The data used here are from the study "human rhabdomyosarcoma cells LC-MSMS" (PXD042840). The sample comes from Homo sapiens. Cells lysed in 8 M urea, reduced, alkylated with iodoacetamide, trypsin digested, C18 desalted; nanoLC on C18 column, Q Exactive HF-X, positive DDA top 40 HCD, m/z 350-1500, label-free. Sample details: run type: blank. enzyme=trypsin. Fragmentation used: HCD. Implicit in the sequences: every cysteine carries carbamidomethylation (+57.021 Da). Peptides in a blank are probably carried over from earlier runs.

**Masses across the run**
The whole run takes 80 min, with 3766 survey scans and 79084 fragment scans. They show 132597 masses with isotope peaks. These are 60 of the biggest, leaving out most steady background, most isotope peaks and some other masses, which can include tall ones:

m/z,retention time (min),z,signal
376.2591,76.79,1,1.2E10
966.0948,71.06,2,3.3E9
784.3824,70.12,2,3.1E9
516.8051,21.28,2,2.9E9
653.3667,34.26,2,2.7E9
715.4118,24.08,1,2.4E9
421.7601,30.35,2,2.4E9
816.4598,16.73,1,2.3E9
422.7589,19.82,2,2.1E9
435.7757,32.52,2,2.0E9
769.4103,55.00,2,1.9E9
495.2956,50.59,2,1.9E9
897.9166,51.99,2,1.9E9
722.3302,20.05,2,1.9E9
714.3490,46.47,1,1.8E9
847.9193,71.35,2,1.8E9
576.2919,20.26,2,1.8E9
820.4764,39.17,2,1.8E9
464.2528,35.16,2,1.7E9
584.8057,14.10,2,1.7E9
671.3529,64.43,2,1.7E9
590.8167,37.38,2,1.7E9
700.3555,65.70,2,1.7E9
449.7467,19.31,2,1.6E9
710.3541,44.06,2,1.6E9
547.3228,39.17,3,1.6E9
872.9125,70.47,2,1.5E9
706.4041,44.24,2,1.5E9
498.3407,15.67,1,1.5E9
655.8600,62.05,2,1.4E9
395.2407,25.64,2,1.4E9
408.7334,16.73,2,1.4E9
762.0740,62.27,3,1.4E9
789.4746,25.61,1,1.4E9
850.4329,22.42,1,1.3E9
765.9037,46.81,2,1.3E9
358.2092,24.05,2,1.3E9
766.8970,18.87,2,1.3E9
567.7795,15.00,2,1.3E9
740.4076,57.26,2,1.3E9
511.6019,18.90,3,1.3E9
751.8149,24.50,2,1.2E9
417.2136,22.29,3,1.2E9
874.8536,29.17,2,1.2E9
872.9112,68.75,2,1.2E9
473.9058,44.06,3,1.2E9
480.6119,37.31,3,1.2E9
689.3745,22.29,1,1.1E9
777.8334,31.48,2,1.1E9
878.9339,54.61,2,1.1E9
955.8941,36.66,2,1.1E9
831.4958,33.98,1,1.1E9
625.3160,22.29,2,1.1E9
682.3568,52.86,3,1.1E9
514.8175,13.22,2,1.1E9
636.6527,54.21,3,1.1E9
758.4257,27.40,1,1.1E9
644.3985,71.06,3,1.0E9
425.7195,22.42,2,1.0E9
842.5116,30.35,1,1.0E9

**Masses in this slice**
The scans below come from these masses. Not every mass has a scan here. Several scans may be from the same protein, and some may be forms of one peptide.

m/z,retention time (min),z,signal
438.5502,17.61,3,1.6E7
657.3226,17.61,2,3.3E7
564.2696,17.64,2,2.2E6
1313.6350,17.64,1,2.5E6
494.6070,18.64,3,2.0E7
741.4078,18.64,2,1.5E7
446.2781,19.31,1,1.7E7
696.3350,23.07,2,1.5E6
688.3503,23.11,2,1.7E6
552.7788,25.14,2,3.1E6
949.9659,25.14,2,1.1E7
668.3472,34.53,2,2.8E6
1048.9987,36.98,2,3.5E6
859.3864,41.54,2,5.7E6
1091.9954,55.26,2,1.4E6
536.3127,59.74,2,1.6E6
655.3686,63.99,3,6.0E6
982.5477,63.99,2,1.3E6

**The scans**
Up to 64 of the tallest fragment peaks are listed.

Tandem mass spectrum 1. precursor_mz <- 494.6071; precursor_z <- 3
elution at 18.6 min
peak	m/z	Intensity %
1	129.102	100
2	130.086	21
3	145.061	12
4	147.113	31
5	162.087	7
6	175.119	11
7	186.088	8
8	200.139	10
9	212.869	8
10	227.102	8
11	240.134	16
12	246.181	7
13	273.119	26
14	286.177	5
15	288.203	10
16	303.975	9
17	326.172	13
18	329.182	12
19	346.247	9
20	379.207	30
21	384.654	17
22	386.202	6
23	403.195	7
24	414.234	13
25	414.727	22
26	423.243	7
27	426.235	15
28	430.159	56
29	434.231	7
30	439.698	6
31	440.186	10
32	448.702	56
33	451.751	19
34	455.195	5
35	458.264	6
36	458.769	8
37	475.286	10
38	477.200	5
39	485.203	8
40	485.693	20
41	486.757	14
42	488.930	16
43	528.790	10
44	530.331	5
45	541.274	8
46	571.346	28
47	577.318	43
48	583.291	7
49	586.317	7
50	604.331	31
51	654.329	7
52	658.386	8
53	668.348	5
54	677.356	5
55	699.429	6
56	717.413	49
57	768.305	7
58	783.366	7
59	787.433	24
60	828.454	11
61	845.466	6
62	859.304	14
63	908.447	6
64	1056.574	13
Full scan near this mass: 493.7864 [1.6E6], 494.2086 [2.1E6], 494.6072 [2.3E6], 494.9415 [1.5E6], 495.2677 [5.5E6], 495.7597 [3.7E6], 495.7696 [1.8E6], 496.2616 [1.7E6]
Leading candidate: KEAPPMEKPEVVK
Match probability: 0.99
Competing matches: none in contention
Source protein: Small ribosomal subunit protein uS19 (RPS15, P62841)
What each peak is:
y1-H2O	129.102
y1-NH3	130.086
y1	147.113
b2-H2O	240.134
y2	246.181
y5^2+	286.177
int. PEV	326.172
b3	329.182
b4	426.235
int. PPME	455.195
p-NH3^3+	488.930
y9^2+	528.790
y5	571.346
y10^2+	577.318
int. PPMEK	583.291
y11-NH3^2+	604.331
b6	654.329
b12^2+	668.348
y12^2+	677.356
b7	783.366
y9	1056.574

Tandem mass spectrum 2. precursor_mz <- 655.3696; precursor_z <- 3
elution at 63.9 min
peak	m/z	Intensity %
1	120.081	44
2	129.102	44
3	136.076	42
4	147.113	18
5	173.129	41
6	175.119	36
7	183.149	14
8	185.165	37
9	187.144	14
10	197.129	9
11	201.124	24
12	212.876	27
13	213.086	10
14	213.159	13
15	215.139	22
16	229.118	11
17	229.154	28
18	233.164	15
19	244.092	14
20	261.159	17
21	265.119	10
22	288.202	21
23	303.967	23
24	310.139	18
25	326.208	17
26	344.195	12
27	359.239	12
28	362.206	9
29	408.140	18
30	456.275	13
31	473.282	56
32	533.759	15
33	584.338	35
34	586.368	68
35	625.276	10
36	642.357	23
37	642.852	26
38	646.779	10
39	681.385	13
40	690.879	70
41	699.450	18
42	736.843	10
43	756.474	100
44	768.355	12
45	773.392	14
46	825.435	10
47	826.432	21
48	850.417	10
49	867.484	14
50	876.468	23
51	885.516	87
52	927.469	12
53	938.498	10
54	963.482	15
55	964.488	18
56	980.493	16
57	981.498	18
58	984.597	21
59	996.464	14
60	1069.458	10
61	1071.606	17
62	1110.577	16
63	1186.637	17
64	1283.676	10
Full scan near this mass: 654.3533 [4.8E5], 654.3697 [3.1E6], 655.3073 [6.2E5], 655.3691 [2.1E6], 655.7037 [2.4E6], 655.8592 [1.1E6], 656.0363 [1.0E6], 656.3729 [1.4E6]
Leading candidate: VLKDQPPN[+0.9840]SVEGLLNALR
Match probability: 0.98
Competing matches: none in contention
Source protein: CYFIP-related Rac1 interactor B (CYRIB, Q9NUQ9)
What each peak is:
y1	175.119
a2	185.165
int. VE-CO	201.124
int. PN[+0.9840]	213.086
b2	213.159
int. VE	229.118
int. DQ	244.092
y2	288.202
int. PPN[+0.9840]	310.139
y3	359.239
b4	456.275
y4	473.282
b5	584.338
y5	586.368
y12^2+	642.357
b6	681.385
y13^2+	690.879
y6	699.450
y7	756.474
y16^2+	876.468
y8	885.516
b9-NH3	963.482
b9	980.493
b9 M+1	981.498
y9	984.597
y10	1071.606
y11	1186.637
y12	1283.676

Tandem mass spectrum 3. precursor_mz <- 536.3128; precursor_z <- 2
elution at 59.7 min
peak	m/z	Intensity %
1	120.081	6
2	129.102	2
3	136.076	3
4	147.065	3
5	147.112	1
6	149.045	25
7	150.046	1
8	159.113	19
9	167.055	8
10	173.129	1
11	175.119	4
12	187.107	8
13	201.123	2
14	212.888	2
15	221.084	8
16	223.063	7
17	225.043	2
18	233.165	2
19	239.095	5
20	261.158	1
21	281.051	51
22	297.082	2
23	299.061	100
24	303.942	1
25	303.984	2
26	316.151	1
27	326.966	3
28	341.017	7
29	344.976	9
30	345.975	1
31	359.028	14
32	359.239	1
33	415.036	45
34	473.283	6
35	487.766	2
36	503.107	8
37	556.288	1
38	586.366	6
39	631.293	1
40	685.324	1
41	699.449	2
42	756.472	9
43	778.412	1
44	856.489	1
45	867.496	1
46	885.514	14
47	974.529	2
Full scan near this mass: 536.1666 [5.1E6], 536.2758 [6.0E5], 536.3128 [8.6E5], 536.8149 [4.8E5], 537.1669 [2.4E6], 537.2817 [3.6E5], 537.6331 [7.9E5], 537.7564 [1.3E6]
Relative to scan 2, this peptide measures about 892.48 Da lighter. Recurring here: that scan's y1, y3, y4, y5, y6, y7 and y8.
Leading candidate: SVEGLLNALR
Match probability: 0.99
Competing matches: none in contention
Source protein: CYFIP-related Rac1 interactor B (CYRIB, Q9NUQ9) (or a close relative)
What each peak is:
a2	159.113
y1	175.119
b2	187.107
b3	316.151
y3	359.239
y4	473.283
y5	586.366
y6	699.449
y7	756.472
y8-H2O	867.496
y8	885.514

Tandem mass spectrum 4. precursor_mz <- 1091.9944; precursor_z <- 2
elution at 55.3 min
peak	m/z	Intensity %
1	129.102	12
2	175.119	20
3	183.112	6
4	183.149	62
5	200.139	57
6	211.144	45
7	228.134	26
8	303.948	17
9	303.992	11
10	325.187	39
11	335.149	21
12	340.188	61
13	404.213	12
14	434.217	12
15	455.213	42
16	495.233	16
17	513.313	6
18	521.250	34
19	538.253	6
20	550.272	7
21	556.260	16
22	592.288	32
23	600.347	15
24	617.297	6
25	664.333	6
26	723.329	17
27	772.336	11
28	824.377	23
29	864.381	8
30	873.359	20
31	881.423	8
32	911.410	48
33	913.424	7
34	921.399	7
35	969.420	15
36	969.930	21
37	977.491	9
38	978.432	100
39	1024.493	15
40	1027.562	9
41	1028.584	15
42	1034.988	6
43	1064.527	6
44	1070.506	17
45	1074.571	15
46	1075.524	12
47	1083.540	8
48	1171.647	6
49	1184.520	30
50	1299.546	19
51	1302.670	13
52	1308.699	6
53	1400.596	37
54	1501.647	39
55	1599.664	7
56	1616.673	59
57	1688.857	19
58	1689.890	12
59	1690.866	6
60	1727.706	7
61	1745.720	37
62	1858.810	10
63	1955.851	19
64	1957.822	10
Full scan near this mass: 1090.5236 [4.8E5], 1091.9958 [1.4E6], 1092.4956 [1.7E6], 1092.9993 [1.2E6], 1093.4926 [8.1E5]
Leading candidate: NLPIEN[+0.9840]TTDCLSTMASVCR
Match probability: 0.99
Competing matches: none in contention
Source protein: CYFIP-related Rac1 interactor B (CYRIB, Q9NUQ9)
What each peak is:
y1	175.119
int. LP-CO	183.149
a2	200.139
int. LP	211.144
b2	228.134
b3	325.187
y2	335.149
int. PIE	340.188
y3	434.217
int. PIEN[+0.9840]	455.213
y4	521.250
int. PIEN[+0.9840]T	556.260
y5	592.288
b6-H2O	664.333
y6	723.329
y7	824.377
y15^2+	873.359
y8	911.410
y16-NH3^2+	921.399
y17-H2O^2+	969.420
y17-H2O^2+ M+1	969.930
y17^2+	978.432
y9	1024.493
y10	1184.520
y11	1299.546
y12	1400.596
y13	1501.647
y14-NH3	1599.664
y14	1616.673
y15-H2O	1727.706
y15	1745.720
y16	1858.810
y17	1955.851

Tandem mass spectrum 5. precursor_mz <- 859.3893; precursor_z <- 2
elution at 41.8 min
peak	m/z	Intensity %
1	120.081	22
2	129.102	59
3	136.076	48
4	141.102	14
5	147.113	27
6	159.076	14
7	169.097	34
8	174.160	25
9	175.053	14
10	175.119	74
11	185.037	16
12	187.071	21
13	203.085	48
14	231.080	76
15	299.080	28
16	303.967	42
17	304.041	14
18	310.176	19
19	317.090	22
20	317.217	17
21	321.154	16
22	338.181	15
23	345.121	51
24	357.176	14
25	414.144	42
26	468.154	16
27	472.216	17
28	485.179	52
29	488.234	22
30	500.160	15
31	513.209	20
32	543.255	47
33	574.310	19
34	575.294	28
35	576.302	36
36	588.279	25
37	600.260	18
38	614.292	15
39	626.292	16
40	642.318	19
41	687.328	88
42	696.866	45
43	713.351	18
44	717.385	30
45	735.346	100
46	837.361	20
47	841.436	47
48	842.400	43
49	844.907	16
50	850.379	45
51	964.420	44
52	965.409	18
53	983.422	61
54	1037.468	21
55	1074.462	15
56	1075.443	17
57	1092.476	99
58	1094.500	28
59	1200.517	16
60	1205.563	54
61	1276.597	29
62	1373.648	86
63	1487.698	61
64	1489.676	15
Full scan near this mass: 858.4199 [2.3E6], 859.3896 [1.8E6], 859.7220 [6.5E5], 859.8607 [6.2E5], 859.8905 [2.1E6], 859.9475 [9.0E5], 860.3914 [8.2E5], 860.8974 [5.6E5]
Leading candidate: M[+15.9949]T[-18.0106]NPAIQNDFSYYR
Match probability: 0.90
Competing matches: none in contention
Source protein: CYFIP-related Rac1 interactor B (CYRIB, Q9NUQ9)
What each peak is:
imm F	120.081
imm Y	136.076
int. PA-CO	141.102
int. PA	169.097
y1	175.119
a2	203.085
b2	231.080
y2-NH3	321.154
y2	338.181
b3	345.121
b5	513.209
y4	588.279
b6	626.292
y11^2+	687.328
y5	735.346
y6	850.379
y7	964.420
b9-H2O	965.409
b9	983.422
y8-H2O	1074.462
y8-NH3	1075.443
y8	1092.476
b11-NH3	1200.517
y9	1205.563
y10	1276.597
y11	1373.648
y12	1487.698

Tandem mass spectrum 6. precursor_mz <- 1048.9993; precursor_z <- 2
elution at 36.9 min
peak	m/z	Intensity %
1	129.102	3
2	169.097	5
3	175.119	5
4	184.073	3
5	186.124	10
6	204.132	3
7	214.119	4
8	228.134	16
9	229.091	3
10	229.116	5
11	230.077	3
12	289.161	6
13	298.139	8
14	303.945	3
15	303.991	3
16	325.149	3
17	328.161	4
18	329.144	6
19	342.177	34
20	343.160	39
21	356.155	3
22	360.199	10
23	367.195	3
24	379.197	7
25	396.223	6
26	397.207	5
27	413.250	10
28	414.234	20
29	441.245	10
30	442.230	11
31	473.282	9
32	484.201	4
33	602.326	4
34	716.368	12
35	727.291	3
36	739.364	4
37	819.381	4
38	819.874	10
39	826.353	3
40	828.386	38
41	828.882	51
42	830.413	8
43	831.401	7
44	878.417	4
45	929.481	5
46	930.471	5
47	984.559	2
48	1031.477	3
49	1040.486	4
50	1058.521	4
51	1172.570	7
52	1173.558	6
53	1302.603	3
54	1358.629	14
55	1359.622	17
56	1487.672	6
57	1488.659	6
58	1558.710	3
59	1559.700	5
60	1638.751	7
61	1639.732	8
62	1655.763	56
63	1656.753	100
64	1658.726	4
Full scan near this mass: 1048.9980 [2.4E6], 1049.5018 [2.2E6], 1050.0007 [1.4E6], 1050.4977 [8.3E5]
Leading candidate: INN[+0.9840]VPAEGENEVNNELANR
Match probability: 0.50
Competing matches: INNVPAEGEN[+0.9840]EVNNELANR (0.20); IN[+0.9840]NVPAEGENEVNNELANR (0.10)
Source protein: CYFIP-related Rac1 interactor B (CYRIB, Q9NUQ9)
What each peak is, taking the likeliest candidate:
int. PA	169.097
y1	175.119
int. VN-CO	186.124
int. VN	214.119
b2	228.134
int. NN	229.091
int. NN[+0.9840]	230.077
y2	289.161
int. PAE	298.139
b3-H2O	325.149
int. VNN	328.161
int. NN[+0.9840]V	329.144
b3	343.160
y3	360.199
int. VPAE	397.207
a4	414.234
b4	442.230
y4	473.282
int. PAEGE	484.201
y5	602.326
y6	716.368
b7	739.364
y15-H2O^2+	819.381
y15-NH3^2+	819.874
y15^2+	828.386
y15^2+ M+1	828.882
y7	830.413
y8	929.481
p-NH3^2+	1040.486
y9	1058.521
y10	1172.570
y12	1358.629
y12 M+1	1359.622
y13	1487.672
y14	1558.710
y15-NH3	1638.751
y15	1655.763
y15 M+1	1656.753

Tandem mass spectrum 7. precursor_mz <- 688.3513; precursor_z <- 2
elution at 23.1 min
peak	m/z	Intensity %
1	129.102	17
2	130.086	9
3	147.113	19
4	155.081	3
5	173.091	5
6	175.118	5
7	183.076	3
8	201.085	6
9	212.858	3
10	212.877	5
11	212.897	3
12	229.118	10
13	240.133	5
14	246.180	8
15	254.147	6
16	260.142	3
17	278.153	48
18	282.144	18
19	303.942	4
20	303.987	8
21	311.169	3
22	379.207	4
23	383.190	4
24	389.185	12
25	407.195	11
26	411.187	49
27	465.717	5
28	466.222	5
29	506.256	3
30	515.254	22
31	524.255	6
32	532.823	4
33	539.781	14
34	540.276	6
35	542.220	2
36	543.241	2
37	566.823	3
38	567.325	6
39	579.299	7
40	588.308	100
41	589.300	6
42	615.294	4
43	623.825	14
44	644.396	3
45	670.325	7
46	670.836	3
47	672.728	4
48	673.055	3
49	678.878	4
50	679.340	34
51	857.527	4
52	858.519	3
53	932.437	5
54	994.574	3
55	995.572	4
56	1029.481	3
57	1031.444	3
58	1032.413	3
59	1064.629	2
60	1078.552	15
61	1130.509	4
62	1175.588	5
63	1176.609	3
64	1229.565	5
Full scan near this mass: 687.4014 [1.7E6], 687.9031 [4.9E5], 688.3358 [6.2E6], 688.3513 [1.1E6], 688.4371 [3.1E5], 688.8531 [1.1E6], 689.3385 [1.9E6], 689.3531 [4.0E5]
Relative to scan 1, this peptide measures about 106.11 Da lighter. Recurring here: that scan's y1 and y2. Moved by the same mass, divided by the ion's charge: scan 1's b12^2+ to 615.294 (b11^2+ here).
Leading candidate: EAPPMEKPEVVK with a sodium ion in place of a proton (+21.982 Da); the site is not settled
Match probability: 0.90
Competing matches: none in contention
Source protein: Small ribosomal subunit protein uS19 (RPS15, P62841)
What each peak is:
y1-H2O	129.102
y1-NH3	130.086
y1	147.113
a2	173.091
b2-H2O	183.076
b2	201.085
y2	246.180
int. MEK	389.185
y9^2+	539.781
y10-H2O^2+	579.299
y10^2+	588.308
b11^2+	615.294
y11^2+	623.825
p-H2O^2+	679.340
b9	1031.444
y9	1078.552
b10	1130.509
b11	1229.565

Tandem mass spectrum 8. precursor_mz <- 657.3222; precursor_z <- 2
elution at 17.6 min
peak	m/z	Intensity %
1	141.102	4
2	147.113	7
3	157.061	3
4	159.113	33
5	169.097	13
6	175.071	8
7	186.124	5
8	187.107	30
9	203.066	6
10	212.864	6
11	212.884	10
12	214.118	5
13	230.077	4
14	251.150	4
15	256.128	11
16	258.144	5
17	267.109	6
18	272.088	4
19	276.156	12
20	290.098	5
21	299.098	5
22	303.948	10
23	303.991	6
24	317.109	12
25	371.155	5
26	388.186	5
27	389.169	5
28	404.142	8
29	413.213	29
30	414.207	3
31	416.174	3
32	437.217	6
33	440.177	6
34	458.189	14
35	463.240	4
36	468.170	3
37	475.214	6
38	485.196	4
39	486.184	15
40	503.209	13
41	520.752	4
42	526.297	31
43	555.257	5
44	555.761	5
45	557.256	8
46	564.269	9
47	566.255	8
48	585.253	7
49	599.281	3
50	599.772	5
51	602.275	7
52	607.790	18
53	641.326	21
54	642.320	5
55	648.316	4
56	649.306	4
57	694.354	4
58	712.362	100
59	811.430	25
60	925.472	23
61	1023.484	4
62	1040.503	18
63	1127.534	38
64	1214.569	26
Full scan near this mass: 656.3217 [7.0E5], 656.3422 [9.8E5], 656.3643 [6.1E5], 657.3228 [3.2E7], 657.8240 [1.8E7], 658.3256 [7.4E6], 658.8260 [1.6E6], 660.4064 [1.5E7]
Leading candidate: VSSDNVADLHEK
Match probability: 0.99
Competing matches: none in contention
Source protein: Proteasome subunit beta type-5 (PSMB5, P28074)
What each peak is:
y1	147.113
int. SS-H2O	157.061
a2	159.113
b2-H2O	169.097
int. SS	175.071
int. NV-CO	186.124
b2	187.107
int. SD	203.066
int. NV	214.118
int. DN	230.077
int. LH	251.150
b3-H2O	256.128
y2-H2O	258.144
int. HE	267.109
int. SSD-H2O	272.088
y2	276.156
int. SSD	290.098
int. SDN-H2O	299.098
int. SDN	317.109
b4-H2O	371.155
b4	389.169
int. SSDN	404.142
y3	413.213
int. SDNV	416.174
int. ADLH	437.217
y8^2+	463.240
a5	475.214
b5-H2O	485.196
b5-NH3	486.184
b5	503.209
y9^2+	520.752
y4	526.297
y10-NH3^2+	555.761
y10^2+	564.269
b6-NH3	585.253
b6	602.275
y11^2+	607.790
y5	641.326
p-H2O^2+	648.316
y6-H2O	694.354
y6	712.362
y7	811.430
y8	925.472
y9	1040.503
y10	1127.534
y11	1214.569

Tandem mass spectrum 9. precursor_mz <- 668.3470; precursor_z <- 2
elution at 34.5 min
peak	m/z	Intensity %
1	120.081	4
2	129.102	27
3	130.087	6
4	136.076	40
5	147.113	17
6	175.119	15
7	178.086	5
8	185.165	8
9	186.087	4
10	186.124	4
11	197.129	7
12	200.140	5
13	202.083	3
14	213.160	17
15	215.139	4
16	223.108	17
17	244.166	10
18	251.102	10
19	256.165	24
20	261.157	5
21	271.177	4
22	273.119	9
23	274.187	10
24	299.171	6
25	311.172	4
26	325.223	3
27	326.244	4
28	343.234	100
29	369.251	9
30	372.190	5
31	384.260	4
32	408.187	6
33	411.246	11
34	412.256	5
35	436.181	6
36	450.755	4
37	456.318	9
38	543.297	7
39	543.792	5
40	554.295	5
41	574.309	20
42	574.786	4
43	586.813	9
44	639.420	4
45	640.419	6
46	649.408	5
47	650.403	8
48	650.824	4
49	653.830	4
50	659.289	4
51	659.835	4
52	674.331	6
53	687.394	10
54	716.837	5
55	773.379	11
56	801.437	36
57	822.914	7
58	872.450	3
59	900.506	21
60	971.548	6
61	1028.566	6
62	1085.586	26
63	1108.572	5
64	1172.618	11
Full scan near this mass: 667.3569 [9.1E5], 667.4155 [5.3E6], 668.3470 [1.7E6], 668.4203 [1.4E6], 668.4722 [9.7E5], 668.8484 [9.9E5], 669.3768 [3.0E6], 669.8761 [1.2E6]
Leading candidate: YSGGAVNLYHVR
Match probability: 0.99
Competing matches: none in contention
Source protein: Proteasome subunit beta type-5 (PSMB5, P28074)
What each peak is:
imm Y	136.076
y1	175.119
int. GGA	186.087
int. SGG	202.083
a2	223.108
b2	251.102
int. SGGA	273.119
y2	274.187
a5	408.187
y3	411.246
b5	436.181
y7^2+	450.755
y10^2+	543.297
y4	574.309
y11^2+	586.813
p-NH3^2+	659.835
y5	687.394
y6	801.437
y7	900.506
y8	971.548
y9	1028.566
y10	1085.586
y11	1172.618

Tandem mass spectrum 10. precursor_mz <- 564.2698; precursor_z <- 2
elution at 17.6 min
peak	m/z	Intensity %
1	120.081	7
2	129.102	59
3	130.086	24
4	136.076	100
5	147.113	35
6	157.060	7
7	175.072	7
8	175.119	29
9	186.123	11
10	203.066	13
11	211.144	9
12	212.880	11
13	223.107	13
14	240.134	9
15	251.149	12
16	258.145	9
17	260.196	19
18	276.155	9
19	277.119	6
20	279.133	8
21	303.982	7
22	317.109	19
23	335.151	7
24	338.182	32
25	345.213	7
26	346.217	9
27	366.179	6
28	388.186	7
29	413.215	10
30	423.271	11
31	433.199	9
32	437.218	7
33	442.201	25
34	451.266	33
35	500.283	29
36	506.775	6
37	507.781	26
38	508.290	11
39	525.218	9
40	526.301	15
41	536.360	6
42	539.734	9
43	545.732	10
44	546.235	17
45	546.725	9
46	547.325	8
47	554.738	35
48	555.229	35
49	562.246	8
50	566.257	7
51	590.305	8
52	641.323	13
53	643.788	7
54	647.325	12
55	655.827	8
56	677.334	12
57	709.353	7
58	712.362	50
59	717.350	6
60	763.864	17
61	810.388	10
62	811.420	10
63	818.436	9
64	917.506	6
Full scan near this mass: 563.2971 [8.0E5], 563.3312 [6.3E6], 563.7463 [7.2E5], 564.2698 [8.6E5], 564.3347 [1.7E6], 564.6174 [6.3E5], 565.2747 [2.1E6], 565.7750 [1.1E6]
Compared with scan 8, this peptide measures about 186.10 Da lighter. The peaks in common include that scan's y1, y2, y3, y4, y5 and y6. Moved by the same mass: scan 8's b4 to 203.066 (b2 here), b5 to 317.109 (b3 here).
Leading candidate: SDNVADLHEK
Match probability: 0.99
Competing matches: none in contention
Source protein: Proteasome subunit beta type-5 (PSMB5, P28074)
What each peak is:
y1-H2O	129.102
y1-NH3	130.086
y1	147.113
a2	175.072
b2	203.066
y2-H2O	258.145
y2	276.155
b3	317.109
int. DLH	366.179
y3	413.215
y4-H2O	508.290
y4	526.301
y5	641.323
y6	712.362

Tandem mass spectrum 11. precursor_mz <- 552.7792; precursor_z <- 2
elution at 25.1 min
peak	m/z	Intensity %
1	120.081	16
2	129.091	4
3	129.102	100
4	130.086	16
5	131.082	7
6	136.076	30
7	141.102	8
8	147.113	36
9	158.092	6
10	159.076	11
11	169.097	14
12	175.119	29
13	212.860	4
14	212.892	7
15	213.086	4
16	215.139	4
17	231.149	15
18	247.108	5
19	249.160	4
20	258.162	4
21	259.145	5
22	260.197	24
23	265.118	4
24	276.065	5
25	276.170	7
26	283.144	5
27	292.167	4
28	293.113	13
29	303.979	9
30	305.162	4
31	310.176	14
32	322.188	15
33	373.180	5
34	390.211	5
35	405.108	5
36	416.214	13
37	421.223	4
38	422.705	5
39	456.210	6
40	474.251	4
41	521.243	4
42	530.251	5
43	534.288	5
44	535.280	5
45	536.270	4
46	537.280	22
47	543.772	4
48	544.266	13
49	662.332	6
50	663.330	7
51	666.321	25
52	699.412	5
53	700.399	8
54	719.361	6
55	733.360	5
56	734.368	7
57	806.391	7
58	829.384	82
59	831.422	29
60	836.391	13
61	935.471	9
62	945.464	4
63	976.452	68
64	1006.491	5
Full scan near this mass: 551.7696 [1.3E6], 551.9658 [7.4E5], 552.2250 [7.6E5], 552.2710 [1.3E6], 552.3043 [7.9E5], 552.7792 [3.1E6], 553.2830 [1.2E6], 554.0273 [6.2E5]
Leading candidate: KFYEFSQR
Match probability: 0.99
Competing matches: none in contention
Source protein: CYFIP-related Rac1 interactor B (CYRIB, Q9NUQ9)
What each peak is:
imm F	120.081
imm Y	136.076
y1-NH3	158.092
y1	175.119
b2-H2O	258.162
b2-NH3	259.145
b2	276.170
y3-NH3	373.180
y3	390.211
b3-H2O	421.223
y4	537.280
p-H2O^2+	543.772
p-NH3^2+	544.266
y5	666.321
y6	829.384
y7	976.452

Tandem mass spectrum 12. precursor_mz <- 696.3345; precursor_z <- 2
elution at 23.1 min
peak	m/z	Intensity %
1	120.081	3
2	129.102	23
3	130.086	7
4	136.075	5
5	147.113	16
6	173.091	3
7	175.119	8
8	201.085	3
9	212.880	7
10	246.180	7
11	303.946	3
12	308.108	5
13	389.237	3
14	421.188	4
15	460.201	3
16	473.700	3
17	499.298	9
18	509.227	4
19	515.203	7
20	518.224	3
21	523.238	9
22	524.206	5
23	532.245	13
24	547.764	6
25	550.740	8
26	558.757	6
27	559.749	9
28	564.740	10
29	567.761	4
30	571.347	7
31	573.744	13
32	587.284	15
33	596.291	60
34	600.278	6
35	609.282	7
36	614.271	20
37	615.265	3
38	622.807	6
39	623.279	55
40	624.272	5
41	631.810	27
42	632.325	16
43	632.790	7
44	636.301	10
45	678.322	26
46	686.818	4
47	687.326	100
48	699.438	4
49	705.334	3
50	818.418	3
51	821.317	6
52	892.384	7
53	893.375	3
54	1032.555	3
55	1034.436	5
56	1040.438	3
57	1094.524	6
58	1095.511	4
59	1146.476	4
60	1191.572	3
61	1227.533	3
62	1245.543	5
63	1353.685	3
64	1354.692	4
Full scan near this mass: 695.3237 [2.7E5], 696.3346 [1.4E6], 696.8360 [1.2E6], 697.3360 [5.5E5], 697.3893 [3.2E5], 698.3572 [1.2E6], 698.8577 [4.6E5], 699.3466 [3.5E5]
Relative to scan 7, the neutral mass is about 15.97 Da heavier. The peaks in common include that scan's b2, y1 and y2. Shifted by that mass, divided by the ion's charge: that scan's b10 to 1146.476, b11 to 1245.543, b11^2+ to 623.279, y9 to 1094.524, y9^2+ to 547.764.
Leading candidate: EAPPMEKPEVVK with a calcium ion in place of two protons (+37.947 Da); the site is not settled
Match probability: 0.90
Competing matches: none in contention
Source protein: Small ribosomal subunit protein uS19 (RPS15, P62841)
What each peak is:
y1-H2O	129.102
y1-NH3	130.086
y1	147.113
a2	173.091
b2	201.085
y2	246.180
b9-H2O^2+	515.203
b9^2+	524.206
y9^2+	547.764
b10-H2O^2+	564.740
y5	571.347
b10^2+	573.744
y10-H2O^2+	587.284
y10^2+	596.291
b11-H2O^2+	614.271
y11-H2O^2+	622.807
b11^2+	623.279
y11^2+	631.810
p-H2O^2+	687.326
y6	699.438
b7	821.317
y9	1094.524
b10	1146.476
y10	1191.572
b11-H2O	1227.533
b11	1245.543

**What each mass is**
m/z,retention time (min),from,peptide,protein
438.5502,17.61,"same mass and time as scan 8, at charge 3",VSSDNVADLHEK,PSMB5
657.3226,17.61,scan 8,VSSDNVADLHEK,PSMB5
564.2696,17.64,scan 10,SDNVADLHEK,PSMB5
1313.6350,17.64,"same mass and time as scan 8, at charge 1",VSSDNVADLHEK,PSMB5
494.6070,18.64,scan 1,KEAPPMEKPEVVK,RPS15
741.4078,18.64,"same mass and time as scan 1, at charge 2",KEAPPMEKPEVVK,RPS15
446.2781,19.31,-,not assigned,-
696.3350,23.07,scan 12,EAPPMEKPEVVK with a calcium ion in place of two protons (+37.947 Da) (unlocalised),RPS15
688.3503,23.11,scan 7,"EAPPMEKPEVVK and a sodium ion in place of a proton (+21.982 Da), position not fixed by the fragments",RPS15
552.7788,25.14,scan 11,KFYEFSQR,CYRIB
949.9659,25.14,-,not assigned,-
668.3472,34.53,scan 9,YSGGAVNLYHVR,PSMB5
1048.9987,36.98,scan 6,INN[+0.9840]VPAEGENEVNNELANR (site uncertain),CYRIB
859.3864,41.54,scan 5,M[+15.9949]T[-18.0106]NPAIQNDFSYYR,CYRIB
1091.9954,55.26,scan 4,NLPIEN[+0.9840]TTDCLSTMASVCR,CYRIB
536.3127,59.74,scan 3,SVEGLLNALR,CYRIB (or a close relative)
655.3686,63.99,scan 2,VLKDQPPN[+0.9840]SVEGLLNALR,CYRIB
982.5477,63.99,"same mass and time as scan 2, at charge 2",VLKDQPPN[+0.9840]SVEGLLNALR,CYRIB

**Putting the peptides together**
- Scans 1, 7 and 12: 2 peptides of Small ribosomal subunit protein uS19 (RPS15, P62841). These scans cover residues 65-77 of its 145 residues.
- Scans 2, 3, 4, 5, 6 and 11: 6 peptides of CYFIP-related Rac1 interactor B (CYRIB, Q9NUQ9). These scans cover residues 92-99, 147-160, 168-186, 214-232 and 287-304 of its 324 residues. 1 of the peptides could also come from a close relative.
- Scans 8, 9 and 10: 3 peptides of Proteasome subunit beta type-5 (PSMB5, P28074). These scans cover residues 228-239 and 246-257 of its 263 residues.